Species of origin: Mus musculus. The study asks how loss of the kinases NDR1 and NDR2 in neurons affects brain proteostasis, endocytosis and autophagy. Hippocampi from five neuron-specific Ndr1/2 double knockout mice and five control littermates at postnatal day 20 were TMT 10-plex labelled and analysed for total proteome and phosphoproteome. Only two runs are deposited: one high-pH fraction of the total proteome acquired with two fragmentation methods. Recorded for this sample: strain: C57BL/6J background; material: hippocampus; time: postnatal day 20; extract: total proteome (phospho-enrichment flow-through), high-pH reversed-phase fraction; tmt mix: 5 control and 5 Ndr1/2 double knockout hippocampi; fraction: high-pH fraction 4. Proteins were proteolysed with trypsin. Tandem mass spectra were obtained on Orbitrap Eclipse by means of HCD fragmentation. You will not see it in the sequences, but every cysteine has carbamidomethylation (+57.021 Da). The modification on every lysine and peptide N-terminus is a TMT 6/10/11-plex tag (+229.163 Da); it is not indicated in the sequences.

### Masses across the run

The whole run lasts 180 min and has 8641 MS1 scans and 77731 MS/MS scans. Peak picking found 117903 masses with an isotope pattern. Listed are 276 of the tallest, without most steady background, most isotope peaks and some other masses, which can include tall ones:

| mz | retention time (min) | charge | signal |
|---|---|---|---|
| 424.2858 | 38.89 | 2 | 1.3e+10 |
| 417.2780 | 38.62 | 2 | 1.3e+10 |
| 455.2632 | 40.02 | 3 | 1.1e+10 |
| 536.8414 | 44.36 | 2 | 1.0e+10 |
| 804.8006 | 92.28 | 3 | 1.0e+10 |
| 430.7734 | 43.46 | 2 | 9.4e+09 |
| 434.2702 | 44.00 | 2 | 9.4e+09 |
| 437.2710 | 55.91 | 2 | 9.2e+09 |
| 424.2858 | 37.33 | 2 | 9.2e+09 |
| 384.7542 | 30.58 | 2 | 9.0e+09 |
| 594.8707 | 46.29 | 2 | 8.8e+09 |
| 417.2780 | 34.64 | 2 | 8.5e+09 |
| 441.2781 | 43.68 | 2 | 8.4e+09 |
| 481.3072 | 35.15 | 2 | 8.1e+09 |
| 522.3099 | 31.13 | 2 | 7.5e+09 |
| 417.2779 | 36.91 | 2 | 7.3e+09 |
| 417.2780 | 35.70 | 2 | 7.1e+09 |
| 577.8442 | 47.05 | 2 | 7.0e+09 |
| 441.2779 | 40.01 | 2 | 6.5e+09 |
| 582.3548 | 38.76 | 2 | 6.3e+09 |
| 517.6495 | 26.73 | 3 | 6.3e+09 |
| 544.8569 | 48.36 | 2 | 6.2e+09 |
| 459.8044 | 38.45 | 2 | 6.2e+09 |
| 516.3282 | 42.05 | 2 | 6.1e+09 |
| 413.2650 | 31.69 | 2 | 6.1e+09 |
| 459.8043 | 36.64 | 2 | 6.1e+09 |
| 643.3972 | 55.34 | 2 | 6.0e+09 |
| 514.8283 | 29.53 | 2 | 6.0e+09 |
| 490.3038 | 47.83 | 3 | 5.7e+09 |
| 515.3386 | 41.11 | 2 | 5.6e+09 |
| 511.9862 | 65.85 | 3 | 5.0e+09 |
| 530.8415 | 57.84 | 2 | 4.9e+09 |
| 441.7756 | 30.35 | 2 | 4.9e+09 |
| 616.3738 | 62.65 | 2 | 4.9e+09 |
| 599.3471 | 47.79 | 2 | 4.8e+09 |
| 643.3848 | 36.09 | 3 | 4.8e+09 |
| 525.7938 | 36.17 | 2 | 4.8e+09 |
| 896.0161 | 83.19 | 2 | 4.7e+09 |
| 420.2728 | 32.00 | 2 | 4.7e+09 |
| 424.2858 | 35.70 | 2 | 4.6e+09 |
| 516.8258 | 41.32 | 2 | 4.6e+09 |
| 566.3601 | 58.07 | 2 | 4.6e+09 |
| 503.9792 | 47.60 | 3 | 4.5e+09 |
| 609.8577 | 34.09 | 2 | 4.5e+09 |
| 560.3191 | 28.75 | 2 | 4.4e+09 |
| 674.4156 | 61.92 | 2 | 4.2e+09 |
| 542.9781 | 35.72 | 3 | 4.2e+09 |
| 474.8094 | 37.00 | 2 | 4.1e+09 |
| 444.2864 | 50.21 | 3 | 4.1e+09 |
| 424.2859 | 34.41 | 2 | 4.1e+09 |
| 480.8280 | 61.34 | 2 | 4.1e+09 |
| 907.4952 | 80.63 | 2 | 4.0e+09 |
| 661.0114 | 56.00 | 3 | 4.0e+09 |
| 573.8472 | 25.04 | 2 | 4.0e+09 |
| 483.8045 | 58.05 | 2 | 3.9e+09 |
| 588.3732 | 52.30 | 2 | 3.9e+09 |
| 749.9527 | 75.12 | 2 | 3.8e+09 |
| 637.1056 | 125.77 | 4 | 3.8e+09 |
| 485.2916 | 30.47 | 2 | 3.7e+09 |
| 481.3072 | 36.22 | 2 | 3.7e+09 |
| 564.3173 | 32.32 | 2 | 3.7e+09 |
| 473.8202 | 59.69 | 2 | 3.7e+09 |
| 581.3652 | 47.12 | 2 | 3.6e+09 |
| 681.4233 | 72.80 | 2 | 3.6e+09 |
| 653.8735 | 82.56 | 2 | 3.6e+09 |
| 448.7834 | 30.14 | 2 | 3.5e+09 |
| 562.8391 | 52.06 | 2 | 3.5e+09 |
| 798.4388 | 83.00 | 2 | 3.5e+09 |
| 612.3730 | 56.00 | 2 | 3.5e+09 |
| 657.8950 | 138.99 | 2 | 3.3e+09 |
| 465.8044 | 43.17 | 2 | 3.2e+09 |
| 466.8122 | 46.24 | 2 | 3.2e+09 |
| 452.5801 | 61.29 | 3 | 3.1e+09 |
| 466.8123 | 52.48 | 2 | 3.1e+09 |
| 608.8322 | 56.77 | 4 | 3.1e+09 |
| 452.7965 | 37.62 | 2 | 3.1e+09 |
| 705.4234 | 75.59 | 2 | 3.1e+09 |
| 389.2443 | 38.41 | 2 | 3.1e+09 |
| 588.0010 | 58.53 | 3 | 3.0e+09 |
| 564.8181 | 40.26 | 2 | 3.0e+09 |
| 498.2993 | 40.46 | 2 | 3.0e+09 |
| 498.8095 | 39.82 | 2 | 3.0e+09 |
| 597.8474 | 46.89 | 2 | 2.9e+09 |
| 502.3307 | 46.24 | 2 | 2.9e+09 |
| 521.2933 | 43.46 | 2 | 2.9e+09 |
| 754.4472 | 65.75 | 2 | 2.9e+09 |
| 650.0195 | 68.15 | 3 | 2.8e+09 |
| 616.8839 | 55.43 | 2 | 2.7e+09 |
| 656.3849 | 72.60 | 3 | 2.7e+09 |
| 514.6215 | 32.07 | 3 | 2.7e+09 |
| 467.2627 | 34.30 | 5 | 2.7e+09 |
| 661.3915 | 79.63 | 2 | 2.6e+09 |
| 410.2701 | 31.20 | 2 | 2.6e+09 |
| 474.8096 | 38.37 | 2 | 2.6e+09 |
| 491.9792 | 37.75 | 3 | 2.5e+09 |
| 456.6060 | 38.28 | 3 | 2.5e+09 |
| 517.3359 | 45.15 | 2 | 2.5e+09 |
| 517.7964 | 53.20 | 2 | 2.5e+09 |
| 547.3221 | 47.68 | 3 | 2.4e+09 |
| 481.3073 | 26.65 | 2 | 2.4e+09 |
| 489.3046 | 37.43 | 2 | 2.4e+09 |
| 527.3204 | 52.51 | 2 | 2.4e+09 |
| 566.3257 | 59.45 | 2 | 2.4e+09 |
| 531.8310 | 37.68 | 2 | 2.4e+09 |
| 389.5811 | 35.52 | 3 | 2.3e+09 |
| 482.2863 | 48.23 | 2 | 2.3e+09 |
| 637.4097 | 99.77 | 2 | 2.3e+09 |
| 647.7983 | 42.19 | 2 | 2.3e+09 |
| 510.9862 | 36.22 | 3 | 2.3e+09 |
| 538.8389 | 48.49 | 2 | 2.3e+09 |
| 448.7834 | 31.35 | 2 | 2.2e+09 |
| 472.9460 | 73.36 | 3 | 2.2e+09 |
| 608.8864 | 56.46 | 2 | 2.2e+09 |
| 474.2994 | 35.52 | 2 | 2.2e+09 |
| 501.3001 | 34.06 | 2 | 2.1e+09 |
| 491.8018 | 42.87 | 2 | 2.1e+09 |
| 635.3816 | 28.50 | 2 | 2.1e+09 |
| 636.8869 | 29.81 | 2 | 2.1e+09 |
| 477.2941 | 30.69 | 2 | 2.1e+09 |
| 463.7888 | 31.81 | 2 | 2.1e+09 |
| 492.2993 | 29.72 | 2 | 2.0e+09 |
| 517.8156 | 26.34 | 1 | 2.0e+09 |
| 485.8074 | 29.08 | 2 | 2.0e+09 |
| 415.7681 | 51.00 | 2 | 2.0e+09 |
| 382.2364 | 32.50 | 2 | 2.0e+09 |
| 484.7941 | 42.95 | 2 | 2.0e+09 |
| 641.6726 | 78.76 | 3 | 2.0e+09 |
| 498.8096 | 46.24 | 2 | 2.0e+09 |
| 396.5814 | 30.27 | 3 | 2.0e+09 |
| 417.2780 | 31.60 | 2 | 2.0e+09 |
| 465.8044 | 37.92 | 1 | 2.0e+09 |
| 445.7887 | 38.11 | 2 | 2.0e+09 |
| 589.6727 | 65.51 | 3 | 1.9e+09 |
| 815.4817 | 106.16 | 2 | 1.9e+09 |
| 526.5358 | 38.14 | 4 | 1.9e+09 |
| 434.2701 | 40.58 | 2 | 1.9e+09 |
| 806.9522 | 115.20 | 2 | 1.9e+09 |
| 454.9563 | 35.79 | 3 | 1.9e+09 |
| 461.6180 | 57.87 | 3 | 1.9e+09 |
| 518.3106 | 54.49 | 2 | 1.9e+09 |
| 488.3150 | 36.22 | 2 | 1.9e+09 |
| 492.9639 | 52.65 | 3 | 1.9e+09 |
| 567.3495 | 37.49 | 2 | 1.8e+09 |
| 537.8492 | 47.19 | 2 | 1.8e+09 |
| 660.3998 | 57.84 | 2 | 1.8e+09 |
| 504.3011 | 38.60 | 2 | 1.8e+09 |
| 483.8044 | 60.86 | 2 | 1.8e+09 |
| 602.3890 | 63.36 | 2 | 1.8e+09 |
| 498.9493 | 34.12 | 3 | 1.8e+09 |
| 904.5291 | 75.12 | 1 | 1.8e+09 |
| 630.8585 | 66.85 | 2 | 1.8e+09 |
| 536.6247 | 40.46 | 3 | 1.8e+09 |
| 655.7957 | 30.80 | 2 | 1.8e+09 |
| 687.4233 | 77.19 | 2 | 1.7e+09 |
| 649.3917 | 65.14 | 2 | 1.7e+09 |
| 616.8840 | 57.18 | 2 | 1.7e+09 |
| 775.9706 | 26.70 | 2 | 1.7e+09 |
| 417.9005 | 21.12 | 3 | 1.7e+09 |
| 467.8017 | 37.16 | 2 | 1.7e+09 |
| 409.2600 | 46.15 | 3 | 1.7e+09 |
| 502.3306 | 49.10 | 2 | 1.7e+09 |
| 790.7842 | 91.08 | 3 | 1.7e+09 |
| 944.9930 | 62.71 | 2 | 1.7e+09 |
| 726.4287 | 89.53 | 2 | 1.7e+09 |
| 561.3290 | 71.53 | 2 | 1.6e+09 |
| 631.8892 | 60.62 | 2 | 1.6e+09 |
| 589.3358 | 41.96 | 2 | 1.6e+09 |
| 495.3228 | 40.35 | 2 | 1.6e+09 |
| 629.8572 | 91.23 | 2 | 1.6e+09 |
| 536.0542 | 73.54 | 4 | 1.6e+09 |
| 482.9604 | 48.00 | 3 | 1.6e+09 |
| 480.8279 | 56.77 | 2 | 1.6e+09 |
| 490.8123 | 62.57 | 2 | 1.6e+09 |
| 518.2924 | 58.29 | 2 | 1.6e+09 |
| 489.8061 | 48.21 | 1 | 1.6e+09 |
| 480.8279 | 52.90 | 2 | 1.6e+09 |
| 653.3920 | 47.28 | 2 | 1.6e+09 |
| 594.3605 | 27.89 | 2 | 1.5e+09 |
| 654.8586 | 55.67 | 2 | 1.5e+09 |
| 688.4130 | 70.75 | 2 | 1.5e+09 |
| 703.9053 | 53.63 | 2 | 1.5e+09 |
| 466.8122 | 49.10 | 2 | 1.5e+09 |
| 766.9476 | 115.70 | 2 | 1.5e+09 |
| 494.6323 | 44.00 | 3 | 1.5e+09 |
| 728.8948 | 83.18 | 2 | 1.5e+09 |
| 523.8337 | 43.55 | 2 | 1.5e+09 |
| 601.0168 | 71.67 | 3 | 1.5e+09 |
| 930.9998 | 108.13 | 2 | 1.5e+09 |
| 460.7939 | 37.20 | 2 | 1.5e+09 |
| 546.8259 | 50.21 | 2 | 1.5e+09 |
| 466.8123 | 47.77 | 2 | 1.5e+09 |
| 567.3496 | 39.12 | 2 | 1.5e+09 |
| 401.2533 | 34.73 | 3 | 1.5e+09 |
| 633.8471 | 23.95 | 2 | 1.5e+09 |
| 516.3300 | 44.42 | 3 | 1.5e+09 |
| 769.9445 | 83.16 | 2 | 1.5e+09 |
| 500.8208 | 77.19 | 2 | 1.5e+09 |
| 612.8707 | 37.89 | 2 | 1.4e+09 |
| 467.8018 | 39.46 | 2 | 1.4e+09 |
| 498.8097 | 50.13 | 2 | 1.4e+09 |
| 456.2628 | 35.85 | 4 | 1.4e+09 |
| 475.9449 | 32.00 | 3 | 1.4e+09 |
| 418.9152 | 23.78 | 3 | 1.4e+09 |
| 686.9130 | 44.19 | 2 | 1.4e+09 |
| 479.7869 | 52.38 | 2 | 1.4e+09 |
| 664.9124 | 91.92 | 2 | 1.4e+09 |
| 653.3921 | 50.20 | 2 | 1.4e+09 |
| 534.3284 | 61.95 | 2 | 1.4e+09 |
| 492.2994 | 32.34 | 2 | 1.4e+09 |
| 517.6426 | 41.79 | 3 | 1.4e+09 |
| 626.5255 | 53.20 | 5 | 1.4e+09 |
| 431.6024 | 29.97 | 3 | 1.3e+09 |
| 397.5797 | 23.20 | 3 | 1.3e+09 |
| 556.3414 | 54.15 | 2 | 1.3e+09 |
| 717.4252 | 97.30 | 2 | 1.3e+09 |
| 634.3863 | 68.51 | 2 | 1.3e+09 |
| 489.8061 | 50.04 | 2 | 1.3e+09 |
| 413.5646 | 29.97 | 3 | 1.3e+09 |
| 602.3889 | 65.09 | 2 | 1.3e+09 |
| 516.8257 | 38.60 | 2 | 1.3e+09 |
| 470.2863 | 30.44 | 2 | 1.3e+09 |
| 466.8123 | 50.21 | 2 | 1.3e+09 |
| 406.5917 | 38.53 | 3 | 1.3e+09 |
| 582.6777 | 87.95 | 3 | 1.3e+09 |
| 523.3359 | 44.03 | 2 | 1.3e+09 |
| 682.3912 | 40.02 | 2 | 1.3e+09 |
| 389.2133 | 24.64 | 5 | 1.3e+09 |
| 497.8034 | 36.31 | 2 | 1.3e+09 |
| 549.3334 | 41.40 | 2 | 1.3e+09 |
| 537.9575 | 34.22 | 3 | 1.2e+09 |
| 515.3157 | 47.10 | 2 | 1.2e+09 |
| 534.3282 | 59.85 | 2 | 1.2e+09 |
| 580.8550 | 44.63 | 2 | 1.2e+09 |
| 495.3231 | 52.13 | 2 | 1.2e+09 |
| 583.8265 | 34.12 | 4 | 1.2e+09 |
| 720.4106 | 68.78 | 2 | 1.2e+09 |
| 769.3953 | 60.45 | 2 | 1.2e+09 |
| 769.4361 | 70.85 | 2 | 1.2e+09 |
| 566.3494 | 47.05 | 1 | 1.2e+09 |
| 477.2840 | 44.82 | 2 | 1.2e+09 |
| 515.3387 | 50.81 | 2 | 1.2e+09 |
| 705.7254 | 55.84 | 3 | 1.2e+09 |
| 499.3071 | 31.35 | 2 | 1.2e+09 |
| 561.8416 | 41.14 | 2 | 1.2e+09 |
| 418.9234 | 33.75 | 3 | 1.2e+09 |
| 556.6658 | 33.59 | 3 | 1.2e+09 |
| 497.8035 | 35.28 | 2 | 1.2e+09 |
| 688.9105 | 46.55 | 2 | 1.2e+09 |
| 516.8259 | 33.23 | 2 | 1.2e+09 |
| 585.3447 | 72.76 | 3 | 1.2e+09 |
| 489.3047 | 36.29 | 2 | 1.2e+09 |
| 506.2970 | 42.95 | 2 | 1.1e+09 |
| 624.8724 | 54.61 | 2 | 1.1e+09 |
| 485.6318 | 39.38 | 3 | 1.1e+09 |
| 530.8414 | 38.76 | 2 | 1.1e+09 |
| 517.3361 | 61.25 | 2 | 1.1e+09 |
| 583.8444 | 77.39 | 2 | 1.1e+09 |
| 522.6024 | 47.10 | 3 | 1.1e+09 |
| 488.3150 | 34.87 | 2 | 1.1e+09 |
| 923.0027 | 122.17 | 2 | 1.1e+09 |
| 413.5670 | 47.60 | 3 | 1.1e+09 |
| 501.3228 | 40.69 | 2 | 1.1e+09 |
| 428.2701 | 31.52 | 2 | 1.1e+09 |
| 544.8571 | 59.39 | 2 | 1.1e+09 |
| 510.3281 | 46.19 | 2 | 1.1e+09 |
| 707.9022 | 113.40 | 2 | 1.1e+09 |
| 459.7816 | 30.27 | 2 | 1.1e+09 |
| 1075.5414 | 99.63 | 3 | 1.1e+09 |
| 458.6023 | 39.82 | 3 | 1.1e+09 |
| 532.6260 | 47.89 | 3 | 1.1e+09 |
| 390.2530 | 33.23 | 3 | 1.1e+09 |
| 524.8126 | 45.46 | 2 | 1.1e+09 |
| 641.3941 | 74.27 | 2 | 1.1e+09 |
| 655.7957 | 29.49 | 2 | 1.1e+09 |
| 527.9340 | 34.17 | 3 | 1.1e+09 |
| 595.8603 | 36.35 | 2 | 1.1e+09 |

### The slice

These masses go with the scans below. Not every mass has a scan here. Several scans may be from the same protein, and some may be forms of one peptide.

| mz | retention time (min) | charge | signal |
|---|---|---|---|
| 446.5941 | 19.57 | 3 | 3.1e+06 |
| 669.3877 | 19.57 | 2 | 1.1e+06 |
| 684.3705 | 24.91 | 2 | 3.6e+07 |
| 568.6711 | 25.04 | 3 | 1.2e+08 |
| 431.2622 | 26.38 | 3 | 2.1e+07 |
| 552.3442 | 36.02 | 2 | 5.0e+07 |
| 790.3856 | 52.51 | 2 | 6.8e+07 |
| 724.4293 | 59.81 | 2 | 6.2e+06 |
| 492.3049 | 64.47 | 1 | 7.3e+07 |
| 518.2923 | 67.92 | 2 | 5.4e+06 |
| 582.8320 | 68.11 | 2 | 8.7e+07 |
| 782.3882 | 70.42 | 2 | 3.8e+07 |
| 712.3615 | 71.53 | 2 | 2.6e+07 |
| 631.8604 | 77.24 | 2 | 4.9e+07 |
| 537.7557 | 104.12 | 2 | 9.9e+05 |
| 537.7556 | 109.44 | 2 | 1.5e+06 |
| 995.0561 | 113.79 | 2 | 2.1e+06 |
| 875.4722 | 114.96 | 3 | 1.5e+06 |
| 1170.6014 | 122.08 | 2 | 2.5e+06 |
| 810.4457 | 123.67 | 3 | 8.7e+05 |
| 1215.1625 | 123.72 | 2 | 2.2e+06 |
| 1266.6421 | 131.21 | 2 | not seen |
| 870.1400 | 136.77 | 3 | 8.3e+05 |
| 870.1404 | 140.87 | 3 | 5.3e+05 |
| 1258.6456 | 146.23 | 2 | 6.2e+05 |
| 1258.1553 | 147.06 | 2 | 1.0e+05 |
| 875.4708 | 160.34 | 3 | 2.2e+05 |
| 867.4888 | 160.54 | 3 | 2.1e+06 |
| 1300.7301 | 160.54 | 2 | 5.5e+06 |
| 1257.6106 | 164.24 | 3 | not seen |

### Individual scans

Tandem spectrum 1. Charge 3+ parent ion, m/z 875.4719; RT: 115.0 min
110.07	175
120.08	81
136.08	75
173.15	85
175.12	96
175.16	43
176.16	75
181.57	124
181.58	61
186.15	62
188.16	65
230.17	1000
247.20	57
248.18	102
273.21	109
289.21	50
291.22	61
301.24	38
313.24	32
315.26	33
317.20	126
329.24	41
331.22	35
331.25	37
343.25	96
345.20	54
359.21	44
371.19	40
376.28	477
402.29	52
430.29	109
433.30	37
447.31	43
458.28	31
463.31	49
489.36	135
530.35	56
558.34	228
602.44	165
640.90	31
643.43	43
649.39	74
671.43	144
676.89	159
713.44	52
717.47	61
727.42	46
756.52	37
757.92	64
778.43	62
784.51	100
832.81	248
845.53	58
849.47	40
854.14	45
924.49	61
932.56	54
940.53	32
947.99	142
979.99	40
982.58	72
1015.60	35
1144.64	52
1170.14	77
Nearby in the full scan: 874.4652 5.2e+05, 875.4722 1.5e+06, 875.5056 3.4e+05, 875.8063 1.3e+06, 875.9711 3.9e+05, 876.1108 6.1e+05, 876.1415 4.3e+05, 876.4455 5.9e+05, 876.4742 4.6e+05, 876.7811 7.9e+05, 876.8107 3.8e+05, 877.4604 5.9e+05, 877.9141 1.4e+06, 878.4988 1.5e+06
Proposed peptides:
- SLQLLM[Oxidation]DRVDEM[Oxidation]SQDIIK [confident]
From: Eukaryotic translation initiation factor 3 subunit H (Eif3h, Q91WK2)
Ion assignments:
230.17: cleaved tag
289.21: a1
317.20: b1
376.28: y1
402.29: a2
430.29: b2
489.36: y2
530.35: a3
558.34: b3
602.44: y3
643.43: a4
671.43: b4
717.47: y4
756.52: a5
784.51: b5
845.53: y5
854.14: prec-64^3
932.56: y6
982.58: b7-64
1015.60: y7-64
1144.64: y8-64

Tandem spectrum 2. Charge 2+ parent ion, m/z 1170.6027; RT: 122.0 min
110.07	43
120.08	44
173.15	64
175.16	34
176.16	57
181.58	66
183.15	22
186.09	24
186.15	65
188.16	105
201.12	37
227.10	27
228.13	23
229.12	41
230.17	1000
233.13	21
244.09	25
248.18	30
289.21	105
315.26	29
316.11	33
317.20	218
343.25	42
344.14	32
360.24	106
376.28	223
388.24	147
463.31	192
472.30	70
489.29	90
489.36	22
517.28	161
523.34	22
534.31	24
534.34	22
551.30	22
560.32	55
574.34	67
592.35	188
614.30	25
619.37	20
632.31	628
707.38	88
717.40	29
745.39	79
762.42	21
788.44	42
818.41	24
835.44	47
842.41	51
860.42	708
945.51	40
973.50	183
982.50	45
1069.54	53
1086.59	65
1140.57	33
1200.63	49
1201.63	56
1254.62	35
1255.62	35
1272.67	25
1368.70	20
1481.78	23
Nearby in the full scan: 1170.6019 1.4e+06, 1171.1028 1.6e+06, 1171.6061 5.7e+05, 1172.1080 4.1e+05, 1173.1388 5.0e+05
Proposed peptides:
- SAEDLDLLNASFQDESK [confident]
From: Synaptojanin-1 (Synj1, Q8CHC4)
Ion assignments:
120.08: F immonium
186.09: int. NA
201.12: int. DL-28
228.13: int. LN
229.12: int. DL
230.17: cleaved tag
244.09: int. QD
289.21: a1
316.11: int. AED
317.20: b1
344.14: int. DLD
360.24: a2
376.28: y1
388.24: b2
463.31: y2
489.29: a3
517.28: b3
574.34: y3-18
592.35: y3
614.30: b4-18
632.31: b4
707.38: y4
717.40: a5
745.39: b5
818.41: y5-17
835.44: y5
842.41: b6-18
860.42: b6
945.51: a7
973.50: b7
982.50: y6
1069.54: y7
1086.59: b8
1140.57: y8
1200.63: b9
1201.63: b9 M+1
1254.62: y9
1255.62: y9 M+1

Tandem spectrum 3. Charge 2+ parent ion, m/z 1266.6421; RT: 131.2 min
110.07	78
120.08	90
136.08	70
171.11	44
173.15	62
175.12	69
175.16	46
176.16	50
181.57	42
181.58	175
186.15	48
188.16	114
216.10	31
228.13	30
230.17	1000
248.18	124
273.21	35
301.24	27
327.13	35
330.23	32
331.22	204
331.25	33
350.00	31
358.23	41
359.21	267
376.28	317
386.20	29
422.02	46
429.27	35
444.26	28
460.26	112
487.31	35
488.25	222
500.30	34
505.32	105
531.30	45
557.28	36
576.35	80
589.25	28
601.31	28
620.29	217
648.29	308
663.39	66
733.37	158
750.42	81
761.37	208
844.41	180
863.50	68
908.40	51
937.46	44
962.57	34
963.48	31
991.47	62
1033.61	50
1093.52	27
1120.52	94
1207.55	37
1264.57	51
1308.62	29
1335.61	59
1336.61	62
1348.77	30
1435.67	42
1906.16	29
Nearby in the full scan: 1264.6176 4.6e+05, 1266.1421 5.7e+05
Proposed peptides:
- EECLM[Oxidation]FESGAVAVLSSAEK via the M+1 peak [confident]
From: Synaptojanin-1 (Synj1, Q8CHC4)
Ion assignments:
120.08: F immonium
171.11: int. AV
216.10: int. SGA
228.13: int. GAV
230.17: cleaved tag
331.22: a1
359.21: b1
376.28: y1
460.26: a2
487.31: y2-18
488.25: b2
505.32: y2
576.35: y3
620.29: a3
648.29: b3
663.39: y4
733.37: a4
750.42: y5
761.37: b4
844.41: b5-64
863.50: y6
908.40: b5
962.57: y7
991.47: b6-64
1033.61: y8
1120.52: b7-64
1207.55: b8-64
1264.57: b9-64
1335.61: b10-64
1336.61: b10-64 M+1

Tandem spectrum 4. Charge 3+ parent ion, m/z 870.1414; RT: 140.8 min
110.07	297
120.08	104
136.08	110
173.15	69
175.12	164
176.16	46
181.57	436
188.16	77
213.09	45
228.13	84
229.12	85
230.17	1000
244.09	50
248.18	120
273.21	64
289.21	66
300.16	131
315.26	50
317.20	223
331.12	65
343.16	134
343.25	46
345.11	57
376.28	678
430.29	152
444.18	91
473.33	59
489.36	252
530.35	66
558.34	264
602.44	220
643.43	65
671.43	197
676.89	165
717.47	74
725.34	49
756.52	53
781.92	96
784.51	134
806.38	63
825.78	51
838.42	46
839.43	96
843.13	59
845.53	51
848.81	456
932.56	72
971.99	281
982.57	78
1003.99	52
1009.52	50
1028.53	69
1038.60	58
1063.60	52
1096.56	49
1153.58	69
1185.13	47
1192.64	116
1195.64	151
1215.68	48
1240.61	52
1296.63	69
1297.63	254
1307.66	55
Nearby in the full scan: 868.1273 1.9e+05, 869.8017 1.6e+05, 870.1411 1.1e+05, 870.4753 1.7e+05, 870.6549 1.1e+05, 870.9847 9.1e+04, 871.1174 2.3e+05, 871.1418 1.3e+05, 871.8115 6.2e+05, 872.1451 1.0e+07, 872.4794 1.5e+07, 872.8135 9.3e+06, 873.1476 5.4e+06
Compared with scan 1, this peptide measures about 15.99 Da lighter. Shared peaks include that scan's b4, b5, y1, y2, y3, y4, y5 and y6.
Proposed peptides:
- SLQLLM[Oxidation]DRVDEMSQDIIK [confident]
From: Eukaryotic translation initiation factor 3 subunit H (Eif3h, Q91WK2)
Ion assignments:
230.17: cleaved tag
289.21: a1
317.20: b1
331.12: int. SQD
376.28: y1
430.29: b2
489.36: y2
530.35: a3
558.34: b3
602.44: y3
643.43: a4
671.43: b4
717.47: y4
756.52: a5
781.92: y11^2
784.51: b5
845.53: y5
848.81: prec-64^3
932.56: y6
982.57: b7-64
1003.99: b15^2
1063.60: y7
1192.64: y8
1307.66: y9

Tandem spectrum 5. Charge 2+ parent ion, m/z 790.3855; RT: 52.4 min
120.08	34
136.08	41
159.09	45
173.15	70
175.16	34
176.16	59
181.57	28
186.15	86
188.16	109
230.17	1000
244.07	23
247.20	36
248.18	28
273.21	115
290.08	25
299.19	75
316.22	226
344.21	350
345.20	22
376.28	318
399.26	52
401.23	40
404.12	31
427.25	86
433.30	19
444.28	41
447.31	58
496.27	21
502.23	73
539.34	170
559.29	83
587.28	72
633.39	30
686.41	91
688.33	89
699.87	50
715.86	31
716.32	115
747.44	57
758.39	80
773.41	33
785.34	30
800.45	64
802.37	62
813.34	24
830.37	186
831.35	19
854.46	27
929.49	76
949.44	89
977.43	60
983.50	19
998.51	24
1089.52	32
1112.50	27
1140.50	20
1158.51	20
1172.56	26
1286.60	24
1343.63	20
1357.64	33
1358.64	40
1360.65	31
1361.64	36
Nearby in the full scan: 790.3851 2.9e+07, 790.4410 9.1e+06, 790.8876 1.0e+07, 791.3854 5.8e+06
Proposed peptides:
- NM[Oxidation]CENFYK [confident]
From: Synaptojanin-1 (Synj1, Q8CHC4)
Ion assignments:
120.08: F immonium
136.08: Y immonium
230.17: cleaved tag
316.22: a1
344.21: b1
376.28: y1
404.12: int. CEN
427.25: b2-64
539.34: y2
587.28: b3-64
686.41: y3
716.32: b4-64
758.39: prec-64^2
800.45: y4
830.37: b5-64
929.49: y5
977.43: b6-64
1089.52: y6
1140.50: b7-64
1172.56: y7-64

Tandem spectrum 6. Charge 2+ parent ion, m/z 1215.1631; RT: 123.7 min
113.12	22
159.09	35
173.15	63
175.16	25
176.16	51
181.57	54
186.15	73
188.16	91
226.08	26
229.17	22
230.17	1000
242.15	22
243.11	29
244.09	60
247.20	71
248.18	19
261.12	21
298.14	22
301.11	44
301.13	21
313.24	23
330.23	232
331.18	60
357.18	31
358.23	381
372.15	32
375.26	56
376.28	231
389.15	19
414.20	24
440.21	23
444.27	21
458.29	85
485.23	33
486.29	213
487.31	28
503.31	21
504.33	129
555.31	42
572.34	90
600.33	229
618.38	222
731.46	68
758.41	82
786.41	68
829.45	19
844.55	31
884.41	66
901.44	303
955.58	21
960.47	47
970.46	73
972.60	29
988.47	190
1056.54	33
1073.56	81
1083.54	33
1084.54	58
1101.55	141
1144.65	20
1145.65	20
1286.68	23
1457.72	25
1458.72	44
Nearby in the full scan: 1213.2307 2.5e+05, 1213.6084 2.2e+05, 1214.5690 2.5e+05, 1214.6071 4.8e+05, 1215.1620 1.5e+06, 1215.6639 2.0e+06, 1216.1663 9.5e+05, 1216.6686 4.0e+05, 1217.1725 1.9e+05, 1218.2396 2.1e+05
Proposed peptides:
- QQNWDSLIAGDQLINQK [confident]
From: Synaptojanin-1 (Synj1, Q8CHC4)
Ion assignments:
159.09: W immonium
230.17: cleaved tag
242.15: int. QL
243.11: int. QN
244.09: int. DQ
301.11: int. GDQ
301.13: int. NW
330.23: a1
357.18: int. DQL
358.23: b1
372.15: int. AGDQ
376.28: y1
389.15: int. WDS
414.20: int. GDQL
458.29: a2
486.29: b2
487.31: y2-17
504.33: y2
572.34: a3
600.33: b3
618.38: y3
731.46: y4
758.41: a4
786.41: b4
844.55: y5
884.41: b5-17
901.44: b5
955.58: y6-17
960.47: a6
970.46: b6-18
972.60: y6
988.47: b6
1073.56: a7
1083.54: b7-18
1084.54: b7-17
1101.55: b7
1144.65: y8
1145.65: y8 M+1
1457.72: b11
1458.72: b11 M+1

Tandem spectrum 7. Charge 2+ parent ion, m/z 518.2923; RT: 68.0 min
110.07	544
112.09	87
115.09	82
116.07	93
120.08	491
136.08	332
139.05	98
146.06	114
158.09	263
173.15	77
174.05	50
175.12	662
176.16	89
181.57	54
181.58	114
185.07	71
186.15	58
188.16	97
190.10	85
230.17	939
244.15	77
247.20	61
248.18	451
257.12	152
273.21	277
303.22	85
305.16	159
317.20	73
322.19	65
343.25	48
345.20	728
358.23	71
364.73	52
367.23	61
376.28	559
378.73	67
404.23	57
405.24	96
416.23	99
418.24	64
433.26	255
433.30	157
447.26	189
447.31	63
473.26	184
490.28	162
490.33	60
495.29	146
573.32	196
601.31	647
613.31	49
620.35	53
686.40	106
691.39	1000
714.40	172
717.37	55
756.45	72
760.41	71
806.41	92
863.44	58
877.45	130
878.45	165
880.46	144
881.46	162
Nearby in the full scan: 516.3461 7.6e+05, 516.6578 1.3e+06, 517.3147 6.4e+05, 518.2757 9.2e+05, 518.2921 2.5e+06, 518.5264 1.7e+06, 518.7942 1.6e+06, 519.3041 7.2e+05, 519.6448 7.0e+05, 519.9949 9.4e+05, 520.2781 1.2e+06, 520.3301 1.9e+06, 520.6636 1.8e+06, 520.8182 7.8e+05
Proposed peptides:
- N[Deamidated]AGQIFR [confident]
From: Synaptojanin-1 (Synj1, Q8CHC4)
Ion assignments:
112.09: R-17 immonium
120.08: F immonium
158.09: y1-17
175.12: y1
230.17: cleaved tag
257.12: int. AGQ
305.16: y2-17
317.20: a1
322.19: y2
345.20: b1
416.23: b2
418.24: y3-17
473.26: b3
573.32: a4
601.31: b4
620.35: y5
686.40: a5
691.39: y6
714.40: b5

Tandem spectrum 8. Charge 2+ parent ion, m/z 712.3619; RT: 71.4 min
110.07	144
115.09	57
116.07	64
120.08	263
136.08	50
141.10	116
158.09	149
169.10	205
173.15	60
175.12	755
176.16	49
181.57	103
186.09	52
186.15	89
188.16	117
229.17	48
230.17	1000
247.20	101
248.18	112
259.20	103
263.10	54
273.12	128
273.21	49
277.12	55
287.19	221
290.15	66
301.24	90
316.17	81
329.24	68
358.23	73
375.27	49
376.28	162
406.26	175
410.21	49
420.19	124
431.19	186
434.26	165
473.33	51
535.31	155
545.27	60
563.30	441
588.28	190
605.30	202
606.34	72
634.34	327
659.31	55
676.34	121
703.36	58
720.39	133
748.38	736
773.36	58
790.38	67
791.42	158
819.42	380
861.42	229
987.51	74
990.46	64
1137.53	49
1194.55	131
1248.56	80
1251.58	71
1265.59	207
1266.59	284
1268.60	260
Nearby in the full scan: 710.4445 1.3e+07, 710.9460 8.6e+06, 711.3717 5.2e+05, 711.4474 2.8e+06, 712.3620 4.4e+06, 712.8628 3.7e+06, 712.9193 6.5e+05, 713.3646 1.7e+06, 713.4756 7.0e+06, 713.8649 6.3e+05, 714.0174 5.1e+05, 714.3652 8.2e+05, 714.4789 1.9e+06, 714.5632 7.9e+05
Proposed peptides:
- GFEANAPAFDR [confident]
From: Synaptojanin-1 (Synj1, Q8CHC4)
Ion assignments:
120.08: F immonium
141.10: int. AP-28
158.09: y1-17
169.10: int. AP
175.12: y1
186.09: int. AN
230.17: cleaved tag
259.20: a1
263.10: int. FD
273.12: y2-17
277.12: int. FE
287.19: b1
290.15: y2
316.17: int. PAF
406.26: a2
420.19: y3-17
431.19: int. PAFD
434.26: b2
535.31: a3
563.30: b3
588.28: y5-17
605.30: y5
606.34: a4
634.34: b4
659.31: y6-17
676.34: y6
703.36: prec-18^2
720.39: a5
748.38: b5
773.36: y7-17
790.38: y7
791.42: a6
819.42: b6
861.42: y8
987.51: b8
990.46: y9
1137.53: y10

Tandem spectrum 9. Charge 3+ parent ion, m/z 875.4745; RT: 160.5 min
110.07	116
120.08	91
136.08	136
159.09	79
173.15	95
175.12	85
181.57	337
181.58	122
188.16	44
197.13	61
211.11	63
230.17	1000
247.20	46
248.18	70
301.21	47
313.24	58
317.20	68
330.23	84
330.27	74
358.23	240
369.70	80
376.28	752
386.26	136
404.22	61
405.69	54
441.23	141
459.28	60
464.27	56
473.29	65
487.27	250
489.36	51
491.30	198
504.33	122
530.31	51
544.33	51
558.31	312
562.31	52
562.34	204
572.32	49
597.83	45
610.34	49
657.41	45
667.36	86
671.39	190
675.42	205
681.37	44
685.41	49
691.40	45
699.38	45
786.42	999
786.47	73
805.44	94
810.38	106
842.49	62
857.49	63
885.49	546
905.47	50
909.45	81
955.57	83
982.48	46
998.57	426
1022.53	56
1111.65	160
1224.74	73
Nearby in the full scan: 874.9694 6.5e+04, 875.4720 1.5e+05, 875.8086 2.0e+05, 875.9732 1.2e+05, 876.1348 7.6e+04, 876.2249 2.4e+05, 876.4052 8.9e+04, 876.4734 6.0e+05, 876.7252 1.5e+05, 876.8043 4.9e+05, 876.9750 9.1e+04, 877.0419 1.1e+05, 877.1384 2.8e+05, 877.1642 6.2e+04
Proposed peptides: not identified

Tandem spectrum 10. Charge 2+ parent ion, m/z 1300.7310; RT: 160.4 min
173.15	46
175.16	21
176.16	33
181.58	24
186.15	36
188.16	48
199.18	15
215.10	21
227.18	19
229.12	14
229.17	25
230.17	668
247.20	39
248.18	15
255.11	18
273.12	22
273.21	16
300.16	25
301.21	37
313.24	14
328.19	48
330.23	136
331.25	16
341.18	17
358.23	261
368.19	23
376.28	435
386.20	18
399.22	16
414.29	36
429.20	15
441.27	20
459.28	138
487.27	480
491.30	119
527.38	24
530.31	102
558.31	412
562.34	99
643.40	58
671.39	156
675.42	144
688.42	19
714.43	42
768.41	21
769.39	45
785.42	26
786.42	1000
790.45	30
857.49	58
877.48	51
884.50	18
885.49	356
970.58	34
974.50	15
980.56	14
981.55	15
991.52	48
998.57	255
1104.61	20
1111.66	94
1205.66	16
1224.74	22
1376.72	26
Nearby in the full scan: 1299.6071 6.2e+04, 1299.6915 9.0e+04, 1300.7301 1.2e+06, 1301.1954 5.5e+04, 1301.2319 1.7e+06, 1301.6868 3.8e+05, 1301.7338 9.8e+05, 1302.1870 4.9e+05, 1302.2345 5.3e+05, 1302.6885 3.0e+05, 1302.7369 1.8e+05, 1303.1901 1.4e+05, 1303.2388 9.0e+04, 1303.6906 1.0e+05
Proposed peptides:
- QEAIDVLLLGNTLNSDLADK [confident]
From: Synaptojanin-1 (Synj1, Q8CHC4)
Ion assignments:
199.18: int. LL-28
215.10: int. DV
227.18: int. LL
229.12: int. ID
230.17: cleaved tag
255.11: int. GNT-18
273.12: int. GNT
300.16: int. AID
328.19: int. IDV
330.23: a1
358.23: b1
376.28: y1
386.20: int. LGNT
399.22: int. AIDV
429.20: int. EAID
441.27: int. IDVL
459.28: a2
487.27: b2
491.30: y2
530.31: a3
558.31: b3
562.34: y3
643.40: a4
671.39: b4
675.42: y4
768.41: b5-18
769.39: b5-17
786.42: b5
790.45: y5
857.49: a6
877.48: y6
885.49: b6
970.58: a7
974.50: y7-17
980.56: b7-18
981.55: b7-17
991.52: y7
998.57: b7
1104.61: y8
1111.66: b8
1205.66: y9
1224.74: b9
1376.72: y11

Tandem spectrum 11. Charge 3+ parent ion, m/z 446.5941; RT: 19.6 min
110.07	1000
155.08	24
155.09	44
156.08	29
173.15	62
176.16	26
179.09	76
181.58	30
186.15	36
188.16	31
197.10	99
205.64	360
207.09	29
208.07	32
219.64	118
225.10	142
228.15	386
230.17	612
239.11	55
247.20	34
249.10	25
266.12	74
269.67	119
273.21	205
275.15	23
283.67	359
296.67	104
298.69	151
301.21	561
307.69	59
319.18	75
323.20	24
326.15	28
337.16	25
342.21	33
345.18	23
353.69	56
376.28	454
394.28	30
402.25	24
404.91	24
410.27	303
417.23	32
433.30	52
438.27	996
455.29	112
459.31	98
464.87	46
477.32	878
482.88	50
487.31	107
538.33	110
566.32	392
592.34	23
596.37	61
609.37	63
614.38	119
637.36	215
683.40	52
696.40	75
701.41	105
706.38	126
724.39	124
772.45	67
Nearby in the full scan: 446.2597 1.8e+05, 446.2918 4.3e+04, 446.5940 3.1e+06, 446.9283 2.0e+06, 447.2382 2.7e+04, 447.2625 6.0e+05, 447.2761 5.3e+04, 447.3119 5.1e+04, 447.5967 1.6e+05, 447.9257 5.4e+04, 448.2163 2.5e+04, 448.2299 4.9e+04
Proposed peptides:
- AHQASHTK [confident]
From: General transcription factor 3C polypeptide 1 (Gtf3c1, Q8K284)
Ion assignments:
110.07: H immonium
197.10: int. SH-28
207.09: int. SH-18
219.64: b2^2
225.10: int. SH
230.17: cleaved tag
239.11: int. HT
266.12: int. HQ
273.21: a1
275.15: b3-17^2
283.67: b3^2
298.69: y3-18^2
301.21: b1
307.69: y3^2
319.18: b4^2
326.15: int. SHT
337.16: int. HQA
342.21: y4-18^2
353.69: b5-18^2
376.28: y1
410.27: a2
438.27: b2
459.31: y2-18
477.32: y2
538.33: a3
566.32: b3
596.37: y3-18
609.37: a4
614.38: y3
637.36: b4
683.40: y4-18
696.40: a5
701.41: y4
706.38: b5-18
724.39: b5
772.45: y5

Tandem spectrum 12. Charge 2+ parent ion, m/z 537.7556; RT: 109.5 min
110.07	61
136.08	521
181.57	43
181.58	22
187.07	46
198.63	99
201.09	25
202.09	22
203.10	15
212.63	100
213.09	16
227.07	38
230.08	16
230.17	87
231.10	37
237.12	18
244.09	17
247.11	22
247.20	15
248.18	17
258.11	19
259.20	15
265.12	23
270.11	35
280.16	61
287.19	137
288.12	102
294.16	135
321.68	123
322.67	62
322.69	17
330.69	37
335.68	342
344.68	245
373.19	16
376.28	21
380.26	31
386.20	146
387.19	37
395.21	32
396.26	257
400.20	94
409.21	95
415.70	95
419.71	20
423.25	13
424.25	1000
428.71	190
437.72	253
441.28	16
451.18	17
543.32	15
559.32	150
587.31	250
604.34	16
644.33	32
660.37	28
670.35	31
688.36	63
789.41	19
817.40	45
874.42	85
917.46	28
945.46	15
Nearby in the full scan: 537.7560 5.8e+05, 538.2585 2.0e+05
Proposed peptides: no reliable match

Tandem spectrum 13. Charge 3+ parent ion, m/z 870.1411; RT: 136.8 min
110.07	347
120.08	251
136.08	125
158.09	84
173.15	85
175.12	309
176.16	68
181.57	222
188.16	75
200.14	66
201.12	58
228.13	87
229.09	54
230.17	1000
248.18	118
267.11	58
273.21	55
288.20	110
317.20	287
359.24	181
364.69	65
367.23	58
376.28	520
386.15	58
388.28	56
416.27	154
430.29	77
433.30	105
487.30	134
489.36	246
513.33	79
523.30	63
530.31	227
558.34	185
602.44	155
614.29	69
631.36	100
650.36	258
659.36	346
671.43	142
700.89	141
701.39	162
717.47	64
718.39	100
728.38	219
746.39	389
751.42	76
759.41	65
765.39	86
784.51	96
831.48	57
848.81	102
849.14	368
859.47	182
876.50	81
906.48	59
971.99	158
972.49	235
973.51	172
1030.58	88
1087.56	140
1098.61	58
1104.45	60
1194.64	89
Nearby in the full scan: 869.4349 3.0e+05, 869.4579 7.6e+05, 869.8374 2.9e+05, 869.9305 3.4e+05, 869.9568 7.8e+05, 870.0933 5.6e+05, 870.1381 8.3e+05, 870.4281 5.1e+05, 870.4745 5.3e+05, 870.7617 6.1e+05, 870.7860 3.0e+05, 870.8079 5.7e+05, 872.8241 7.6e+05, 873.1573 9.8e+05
The same precursor as scan 4, but 4 min earlier. A modification may sit on another residue here, which would move the fragments between the two sites. Recurring here: scan 4's b2, b3, b4, b5, y1, y2, y3 and y4.
Proposed peptides:
- SLQLLMDRVDEM[Oxidation]SQDIIK [confident]
From: Eukaryotic translation initiation factor 3 subunit H (Eif3h, Q91WK2)
Ion assignments:
230.17: cleaved tag
317.20: b1
359.24: y4^2
376.28: y1
430.29: b2
489.36: y2
558.34: b3
602.44: y3
671.43: b4
700.89: b10^2
701.39: b10^2 M+1
717.47: y4
784.51: b5
848.81: prec-64^3
1030.58: b7

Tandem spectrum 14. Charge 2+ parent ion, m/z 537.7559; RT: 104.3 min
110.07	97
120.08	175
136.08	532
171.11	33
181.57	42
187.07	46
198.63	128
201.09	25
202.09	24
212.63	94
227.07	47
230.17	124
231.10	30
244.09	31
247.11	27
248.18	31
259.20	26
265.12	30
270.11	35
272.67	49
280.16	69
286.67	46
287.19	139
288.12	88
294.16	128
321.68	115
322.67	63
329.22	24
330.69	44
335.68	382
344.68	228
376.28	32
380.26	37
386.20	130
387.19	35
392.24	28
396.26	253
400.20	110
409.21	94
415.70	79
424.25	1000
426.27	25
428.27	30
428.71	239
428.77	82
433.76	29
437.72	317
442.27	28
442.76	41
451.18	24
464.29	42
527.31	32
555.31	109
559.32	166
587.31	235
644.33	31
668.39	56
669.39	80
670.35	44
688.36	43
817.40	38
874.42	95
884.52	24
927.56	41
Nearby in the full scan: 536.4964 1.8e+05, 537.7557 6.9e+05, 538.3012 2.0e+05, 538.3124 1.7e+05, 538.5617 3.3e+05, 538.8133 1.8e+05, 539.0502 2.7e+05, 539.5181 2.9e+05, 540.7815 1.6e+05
Proposed peptides: no confident match

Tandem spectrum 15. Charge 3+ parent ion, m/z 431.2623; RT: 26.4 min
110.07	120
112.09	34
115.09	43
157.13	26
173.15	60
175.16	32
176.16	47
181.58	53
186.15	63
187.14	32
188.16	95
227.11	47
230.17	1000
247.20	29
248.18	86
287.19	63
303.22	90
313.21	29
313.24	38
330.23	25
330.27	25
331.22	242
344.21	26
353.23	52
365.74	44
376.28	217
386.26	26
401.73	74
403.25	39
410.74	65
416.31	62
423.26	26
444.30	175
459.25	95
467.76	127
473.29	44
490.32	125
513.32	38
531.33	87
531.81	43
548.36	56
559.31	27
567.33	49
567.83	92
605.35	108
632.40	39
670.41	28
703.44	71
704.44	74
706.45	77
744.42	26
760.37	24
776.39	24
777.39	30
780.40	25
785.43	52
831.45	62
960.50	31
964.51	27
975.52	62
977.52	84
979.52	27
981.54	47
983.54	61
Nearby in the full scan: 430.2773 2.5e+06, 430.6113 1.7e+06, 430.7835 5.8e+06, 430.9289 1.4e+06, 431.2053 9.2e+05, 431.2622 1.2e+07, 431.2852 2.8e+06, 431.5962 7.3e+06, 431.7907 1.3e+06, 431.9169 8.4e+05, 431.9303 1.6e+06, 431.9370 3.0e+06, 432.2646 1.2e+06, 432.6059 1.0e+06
Proposed peptides:
- TISRDNK [confident]
From: Synaptojanin-1 (Synj1, Q8CHC4)
Ion assignments:
112.09: R-17 immonium
230.17: cleaved tag
303.22: a1
331.22: b1
376.28: y1
401.73: b5^2
416.31: a2
444.30: b2
473.29: y2-17
490.32: y2
513.32: b3-18
531.33: b3
605.35: y3
670.41: b4-17
744.42: y4-17
785.43: b5-17
831.45: y5-17

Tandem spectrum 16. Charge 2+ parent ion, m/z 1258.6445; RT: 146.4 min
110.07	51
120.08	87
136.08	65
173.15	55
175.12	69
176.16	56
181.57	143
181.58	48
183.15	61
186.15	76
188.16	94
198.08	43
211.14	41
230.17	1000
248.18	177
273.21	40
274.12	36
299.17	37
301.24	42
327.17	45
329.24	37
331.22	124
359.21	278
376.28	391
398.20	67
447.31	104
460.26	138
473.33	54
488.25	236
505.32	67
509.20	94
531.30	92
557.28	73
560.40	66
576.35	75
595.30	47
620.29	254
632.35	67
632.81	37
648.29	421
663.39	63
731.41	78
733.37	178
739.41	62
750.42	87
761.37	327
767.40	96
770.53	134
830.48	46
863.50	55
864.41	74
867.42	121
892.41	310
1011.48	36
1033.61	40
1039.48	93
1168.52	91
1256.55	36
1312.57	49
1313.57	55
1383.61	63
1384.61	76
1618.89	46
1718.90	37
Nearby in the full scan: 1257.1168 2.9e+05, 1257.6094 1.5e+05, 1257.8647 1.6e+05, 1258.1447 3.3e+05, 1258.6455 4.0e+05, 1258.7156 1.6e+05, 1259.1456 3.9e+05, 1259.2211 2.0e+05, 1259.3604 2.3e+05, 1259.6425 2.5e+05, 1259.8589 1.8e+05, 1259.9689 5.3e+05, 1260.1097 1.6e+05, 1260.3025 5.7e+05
Proposed peptides:
- EECLMFESGAVAVLSSAEK via the M+1 peak [confident]
From: Synaptojanin-1 (Synj1, Q8CHC4)
Ion assignments:
120.08: F immonium
230.17: cleaved tag
274.12: int. CL
299.17: int. GAVA
331.22: a1
359.21: b1
376.28: y1
460.26: a2
488.25: b2
505.32: y2
576.35: y3
620.29: a3
648.29: b3
663.39: y4
733.37: a4
750.42: y5
761.37: b4
863.50: y6
864.41: a5
892.41: b5
1011.48: a6
1033.61: y8
1039.48: b6
1168.52: b7
1312.57: b9
1313.57: b9 M+1
1383.61: b10
1384.61: b10 M+1

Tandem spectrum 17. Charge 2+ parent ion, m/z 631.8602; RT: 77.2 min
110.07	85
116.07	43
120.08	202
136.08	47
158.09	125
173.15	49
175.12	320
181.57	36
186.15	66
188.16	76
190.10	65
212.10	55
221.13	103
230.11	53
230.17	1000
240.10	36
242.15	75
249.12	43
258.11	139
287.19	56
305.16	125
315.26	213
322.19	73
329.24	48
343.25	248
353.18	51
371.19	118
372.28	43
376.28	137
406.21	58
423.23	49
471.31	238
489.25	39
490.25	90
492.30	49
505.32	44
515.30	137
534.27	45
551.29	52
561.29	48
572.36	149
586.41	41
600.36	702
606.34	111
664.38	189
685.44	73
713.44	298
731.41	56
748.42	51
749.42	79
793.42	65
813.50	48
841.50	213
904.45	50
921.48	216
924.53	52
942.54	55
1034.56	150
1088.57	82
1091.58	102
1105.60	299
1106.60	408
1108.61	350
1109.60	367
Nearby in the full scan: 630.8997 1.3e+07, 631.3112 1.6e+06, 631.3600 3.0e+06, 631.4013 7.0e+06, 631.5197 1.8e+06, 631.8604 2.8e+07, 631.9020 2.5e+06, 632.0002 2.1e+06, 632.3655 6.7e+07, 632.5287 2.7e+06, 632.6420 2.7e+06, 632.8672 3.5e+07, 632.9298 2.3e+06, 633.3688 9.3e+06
Proposed peptides: no peptide assigned
Seems to contain ions of: IQEIQTFR, charge 2, m/z 632.37; its peaks: y1 175.12, y2 322.19, y3 423.23, b2 471.31, y4 551.29, b3 600.36, y5 664.38, b4 713.44, y6 793.42, b5 841.50, y7 921.48, b6 942.54

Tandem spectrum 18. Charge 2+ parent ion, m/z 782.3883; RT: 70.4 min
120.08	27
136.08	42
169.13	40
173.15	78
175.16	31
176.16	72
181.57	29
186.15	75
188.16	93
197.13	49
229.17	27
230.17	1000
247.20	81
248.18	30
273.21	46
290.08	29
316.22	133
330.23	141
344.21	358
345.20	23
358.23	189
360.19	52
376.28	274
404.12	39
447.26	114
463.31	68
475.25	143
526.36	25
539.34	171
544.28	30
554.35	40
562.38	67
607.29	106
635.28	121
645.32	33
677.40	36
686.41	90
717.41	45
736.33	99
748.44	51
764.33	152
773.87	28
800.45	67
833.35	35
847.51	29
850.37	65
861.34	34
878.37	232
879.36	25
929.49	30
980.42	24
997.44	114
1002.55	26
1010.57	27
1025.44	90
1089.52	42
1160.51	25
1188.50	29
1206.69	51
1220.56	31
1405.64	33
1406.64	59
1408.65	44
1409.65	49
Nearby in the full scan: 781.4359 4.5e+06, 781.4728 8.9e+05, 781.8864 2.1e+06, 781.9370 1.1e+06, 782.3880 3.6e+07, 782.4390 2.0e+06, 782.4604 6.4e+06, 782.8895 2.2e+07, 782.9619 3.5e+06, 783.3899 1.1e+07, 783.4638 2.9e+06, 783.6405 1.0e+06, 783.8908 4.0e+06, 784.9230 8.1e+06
Relative to scan 5, the neutral mass is about 15.99 Da lighter. Shared peaks include that scan's b1, y1, y2, y3, y4, y5 and y6.
Proposed peptides:
- NMCENFYK [confident]
From: Synaptojanin-1 (Synj1, Q8CHC4)
Ion assignments:
120.08: F immonium
136.08: Y immonium
230.17: cleaved tag
290.08: int. CE
316.22: a1
344.21: b1
376.28: y1
404.12: int. CEN
447.26: a2
475.25: b2
539.34: y2
607.29: a3
635.28: b3
686.41: y3
736.33: a4
764.33: b4
773.87: prec-17^2
800.45: y4
850.37: a5
861.34: b5-17
878.37: b5
929.49: y5
997.44: a6
1025.44: b6
1089.52: y6
1160.51: a7
1188.50: b7
1220.56: y7
Likely also present: QPVYVADVSK, charge 2, m/z 782.46; its peaks: y2 463.31, b3 554.35, y3 562.38, y4 677.40, b4 717.41, y5 748.44, y6 847.51, b7 1002.55, y7 1010.57, y9 1206.69

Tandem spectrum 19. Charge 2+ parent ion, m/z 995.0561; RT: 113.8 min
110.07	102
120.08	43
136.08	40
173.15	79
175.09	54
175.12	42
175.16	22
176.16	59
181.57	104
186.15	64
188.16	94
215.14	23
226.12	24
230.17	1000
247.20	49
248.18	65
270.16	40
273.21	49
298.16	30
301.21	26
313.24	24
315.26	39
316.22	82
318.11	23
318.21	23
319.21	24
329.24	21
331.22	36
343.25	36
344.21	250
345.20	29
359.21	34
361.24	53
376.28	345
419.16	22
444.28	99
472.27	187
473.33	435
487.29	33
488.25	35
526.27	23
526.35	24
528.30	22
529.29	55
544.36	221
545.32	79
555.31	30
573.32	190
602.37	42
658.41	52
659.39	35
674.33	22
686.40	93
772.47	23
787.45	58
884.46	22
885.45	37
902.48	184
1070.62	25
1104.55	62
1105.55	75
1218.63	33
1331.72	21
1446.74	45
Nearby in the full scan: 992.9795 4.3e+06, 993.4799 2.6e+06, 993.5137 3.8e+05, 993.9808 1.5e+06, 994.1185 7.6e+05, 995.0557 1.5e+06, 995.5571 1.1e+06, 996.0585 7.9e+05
Proposed peptides:
- NQTLTDW[Oxidation]LLDAPK [fairly confident]
From: Synaptojanin-1 (Synj1, Q8CHC4)
Ion assignments:
215.14: int. TL
230.17: cleaved tag
316.22: a1
318.11: int. DW[Oxidation]
344.21: b1
376.28: y1
419.16: int. TDW[Oxidation]
444.28: a2
472.27: b2
473.33: y2
526.35: y3-18
544.36: y3
545.32: a3
555.31: b3-18
573.32: b3
658.41: a4
659.39: y4
686.40: b4
772.47: y5
787.45: b5
884.46: b6-18
885.45: b6-17
902.48: b6
1104.55: b7
1105.55: b7 M+1

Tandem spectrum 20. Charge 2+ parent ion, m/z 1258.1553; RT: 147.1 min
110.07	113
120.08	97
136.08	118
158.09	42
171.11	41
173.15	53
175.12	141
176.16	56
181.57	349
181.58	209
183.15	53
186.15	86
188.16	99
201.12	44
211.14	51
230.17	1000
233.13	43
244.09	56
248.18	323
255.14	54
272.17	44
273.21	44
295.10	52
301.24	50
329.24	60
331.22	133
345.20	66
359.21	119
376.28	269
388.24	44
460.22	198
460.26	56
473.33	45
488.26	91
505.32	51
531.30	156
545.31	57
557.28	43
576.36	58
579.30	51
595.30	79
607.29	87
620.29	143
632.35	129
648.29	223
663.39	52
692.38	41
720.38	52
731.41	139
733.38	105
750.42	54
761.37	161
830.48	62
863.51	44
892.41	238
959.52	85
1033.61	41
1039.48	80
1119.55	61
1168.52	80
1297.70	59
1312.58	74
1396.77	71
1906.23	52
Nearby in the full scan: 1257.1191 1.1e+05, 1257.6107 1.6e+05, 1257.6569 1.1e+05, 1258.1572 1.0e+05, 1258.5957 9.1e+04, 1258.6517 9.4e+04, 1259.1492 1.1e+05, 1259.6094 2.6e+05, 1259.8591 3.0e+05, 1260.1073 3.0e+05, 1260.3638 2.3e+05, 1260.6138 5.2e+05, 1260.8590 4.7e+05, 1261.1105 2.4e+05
Proposed peptides:
- EECLMFESGAVAVLSSAEK [fairly confident]
From: Synaptojanin-1 (Synj1, Q8CHC4)
Ion assignments:
120.08: F immonium
230.17: cleaved tag
331.22: a1
359.21: b1
376.28: y1
460.26: a2
488.26: b2
505.32: y2
576.36: y3
620.29: a3
648.29: b3
663.39: y4
733.38: a4
750.42: y5
761.37: b4
863.51: y6
892.41: b5
1033.61: y8
1039.48: b6
1168.52: b7
1312.58: b9

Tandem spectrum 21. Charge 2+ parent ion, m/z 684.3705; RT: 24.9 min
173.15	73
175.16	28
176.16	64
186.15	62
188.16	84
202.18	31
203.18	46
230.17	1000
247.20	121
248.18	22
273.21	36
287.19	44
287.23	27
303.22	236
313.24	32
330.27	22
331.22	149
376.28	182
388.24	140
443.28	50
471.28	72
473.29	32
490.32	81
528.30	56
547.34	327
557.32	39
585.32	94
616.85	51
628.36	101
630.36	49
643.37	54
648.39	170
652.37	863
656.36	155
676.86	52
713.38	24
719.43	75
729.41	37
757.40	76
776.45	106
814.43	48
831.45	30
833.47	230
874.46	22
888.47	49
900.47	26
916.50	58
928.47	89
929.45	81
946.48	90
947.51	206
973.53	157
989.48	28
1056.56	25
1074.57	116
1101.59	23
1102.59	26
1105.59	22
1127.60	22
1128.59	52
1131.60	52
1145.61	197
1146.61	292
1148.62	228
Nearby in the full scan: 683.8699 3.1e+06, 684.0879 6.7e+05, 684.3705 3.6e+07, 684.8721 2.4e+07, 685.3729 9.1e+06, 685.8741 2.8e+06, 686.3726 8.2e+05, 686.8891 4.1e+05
Proposed peptides:
- TGM[Oxidation]GGATGNK [confident]
From: Synaptojanin-1 (Synj1, Q8CHC4)
Ion assignments:
230.17: cleaved tag
303.22: a1
331.22: b1
376.28: y1
388.24: b2
471.28: b3-64
473.29: y2-17
490.32: y2
528.30: b4-64
547.34: y3
585.32: b5-64
648.39: y4
652.37: prec-64^2
656.36: b6-64
719.43: y5
757.40: b7-64
776.45: y6
814.43: b8-64
833.47: y7
916.50: y8-64
928.47: b9-64
973.53: y9-64

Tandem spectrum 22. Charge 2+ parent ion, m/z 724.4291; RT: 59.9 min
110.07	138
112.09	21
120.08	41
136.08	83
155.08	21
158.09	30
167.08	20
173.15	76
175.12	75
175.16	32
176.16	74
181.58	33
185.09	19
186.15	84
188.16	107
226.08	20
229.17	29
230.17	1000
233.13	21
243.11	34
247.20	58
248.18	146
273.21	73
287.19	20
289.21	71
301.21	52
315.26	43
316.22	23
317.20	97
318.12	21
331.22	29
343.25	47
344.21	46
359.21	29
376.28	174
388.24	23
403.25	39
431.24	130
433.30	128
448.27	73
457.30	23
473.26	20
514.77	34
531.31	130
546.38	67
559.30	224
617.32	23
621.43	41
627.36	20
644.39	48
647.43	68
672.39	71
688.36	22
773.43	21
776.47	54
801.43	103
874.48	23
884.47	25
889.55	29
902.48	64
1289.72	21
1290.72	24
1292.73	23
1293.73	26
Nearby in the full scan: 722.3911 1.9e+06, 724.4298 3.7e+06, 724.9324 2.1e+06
Proposed peptides:
- SNQIETLGK [confident]
From: General transcription factor 3C polypeptide 1 (Gtf3c1, Q8K284)
Ion assignments:
230.17: cleaved tag
289.21: a1
317.20: b1
376.28: y1
403.25: a2
431.24: b2
433.30: y2
531.31: a3
546.38: y3
559.30: b3
644.39: a4
647.43: y4
672.39: b4
773.43: a5
776.47: y5
801.43: b5
874.48: a6
884.47: b6-18
889.55: y6
902.48: b6

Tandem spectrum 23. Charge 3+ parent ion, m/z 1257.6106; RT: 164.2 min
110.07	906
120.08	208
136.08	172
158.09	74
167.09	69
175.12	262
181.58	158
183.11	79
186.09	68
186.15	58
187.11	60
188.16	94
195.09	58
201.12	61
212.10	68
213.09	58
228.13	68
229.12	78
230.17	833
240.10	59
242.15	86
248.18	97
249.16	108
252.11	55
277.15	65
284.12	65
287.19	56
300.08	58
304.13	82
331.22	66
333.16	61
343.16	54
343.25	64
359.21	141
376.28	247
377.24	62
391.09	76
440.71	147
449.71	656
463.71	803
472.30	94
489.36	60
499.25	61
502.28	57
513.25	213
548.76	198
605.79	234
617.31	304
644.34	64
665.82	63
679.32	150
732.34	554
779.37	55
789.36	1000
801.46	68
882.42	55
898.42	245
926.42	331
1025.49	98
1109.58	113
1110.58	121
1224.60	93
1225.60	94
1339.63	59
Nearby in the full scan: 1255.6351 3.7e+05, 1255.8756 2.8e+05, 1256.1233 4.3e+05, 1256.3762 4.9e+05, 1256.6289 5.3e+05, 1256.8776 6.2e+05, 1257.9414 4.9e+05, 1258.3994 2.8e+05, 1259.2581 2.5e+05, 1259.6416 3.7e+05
Proposed peptides:
- GTNDDGHVANFVETEQVIYLDDCVSSFIQIR [fairly confident]
From: Synaptojanin-1 (Synj1, Q8CHC4)
Ion assignments:
110.07: H immonium
120.08: F immonium
136.08: Y immonium
158.09: y1-17
167.09: int. GH-28
175.12: y1
186.09: int. AN
187.11: int. VS
195.09: int. GH
201.12: int. VE-28
228.13: int. QV
229.12: int. VE
230.17: cleaved tag
242.15: int. IQ
249.16: int. IY-28
277.15: int. IY
287.19: b1
333.16: int. ANF
391.09: int. DDC
463.71: b7^2
502.28: b3
513.25: b8^2
548.76: b9^2
605.79: b10^2
617.31: b4
679.32: b11^2
732.34: b5
789.36: b6
898.42: a7
926.42: b7
1025.49: b8
1109.58: y9
1110.58: y9 M+1
1224.60: y10
1225.60: y10 M+1
1339.63: y11

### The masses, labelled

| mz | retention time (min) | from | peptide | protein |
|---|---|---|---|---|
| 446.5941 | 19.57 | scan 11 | AHQASHTK | Gtf3c1 |
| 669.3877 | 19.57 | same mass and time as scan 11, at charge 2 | AHQASHTK | Gtf3c1 |
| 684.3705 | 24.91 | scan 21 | TGM[Oxidation]GGATGNK | Synj1 |
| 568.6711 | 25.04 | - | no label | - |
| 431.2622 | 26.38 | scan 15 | TISRDNK | Synj1 |
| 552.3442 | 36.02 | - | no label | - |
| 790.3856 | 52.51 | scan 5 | NM[Oxidation]CENFYK | Synj1 |
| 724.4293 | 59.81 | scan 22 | SNQIETLGK | Gtf3c1 |
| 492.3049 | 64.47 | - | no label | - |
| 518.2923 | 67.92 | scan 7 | N[Deamidated]AGQIFR | Synj1 |
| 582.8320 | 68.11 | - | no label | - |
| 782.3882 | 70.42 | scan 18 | NMCENFYK | Synj1 |
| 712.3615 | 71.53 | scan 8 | GFEANAPAFDR | Synj1 |
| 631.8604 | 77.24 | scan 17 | no label | - |
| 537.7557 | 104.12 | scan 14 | no label | - |
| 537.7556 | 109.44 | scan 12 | no label | - |
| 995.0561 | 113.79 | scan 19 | NQTLTDW[Oxidation]LLDAPK | Synj1 |
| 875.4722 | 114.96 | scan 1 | SLQLLM[Oxidation]DRVDEM[Oxidation]SQDIIK | Eif3h |
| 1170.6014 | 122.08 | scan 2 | SAEDLDLLNASFQDESK | Synj1 |
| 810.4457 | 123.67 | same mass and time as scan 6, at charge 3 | QQNWDSLIAGDQLINQK | Synj1 |
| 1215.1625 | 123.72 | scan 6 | QQNWDSLIAGDQLINQK | Synj1 |
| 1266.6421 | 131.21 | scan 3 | EECLM[Oxidation]FESGAVAVLSSAEK via the M+1 peak | Synj1 |
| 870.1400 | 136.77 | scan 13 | SLQLLMDRVDEM[Oxidation]SQDIIK | Eif3h |
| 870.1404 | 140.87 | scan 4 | SLQLLM[Oxidation]DRVDEMSQDIIK | Eif3h |
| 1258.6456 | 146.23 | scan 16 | EECLMFESGAVAVLSSAEK via the M+1 peak | Synj1 |
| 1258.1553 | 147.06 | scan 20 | EECLMFESGAVAVLSSAEK | Synj1 |
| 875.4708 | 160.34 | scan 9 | no label | - |
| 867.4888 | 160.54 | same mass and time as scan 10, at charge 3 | QEAIDVLLLGNTLNSDLADK | Synj1 |
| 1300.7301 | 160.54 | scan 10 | QEAIDVLLLGNTLNSDLADK | Synj1 |
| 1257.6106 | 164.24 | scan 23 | GTNDDGHVANFVETEQVIYLDDCVSSFIQIR | Synj1 |

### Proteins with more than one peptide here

- Scans 2, 3, 5, 6, 7, 8, 10, 15, 16, 18, 19, 20, 21 and 23: 11 peptides of Synaptojanin-1 (Synj1, Q8CHC4). These scans cover residues 28-46, 220-250, 274-284, 473-492, 519-526, 555-567, 618-624, 660-669, 748-771 and 820-836 of its 1574 residues.
- Scans 11 and 22: 2 peptides of General transcription factor 3C polypeptide 1 (Gtf3c1, Q8K284). These scans cover residues 270-278 and 1630-1637 of its 2101 residues.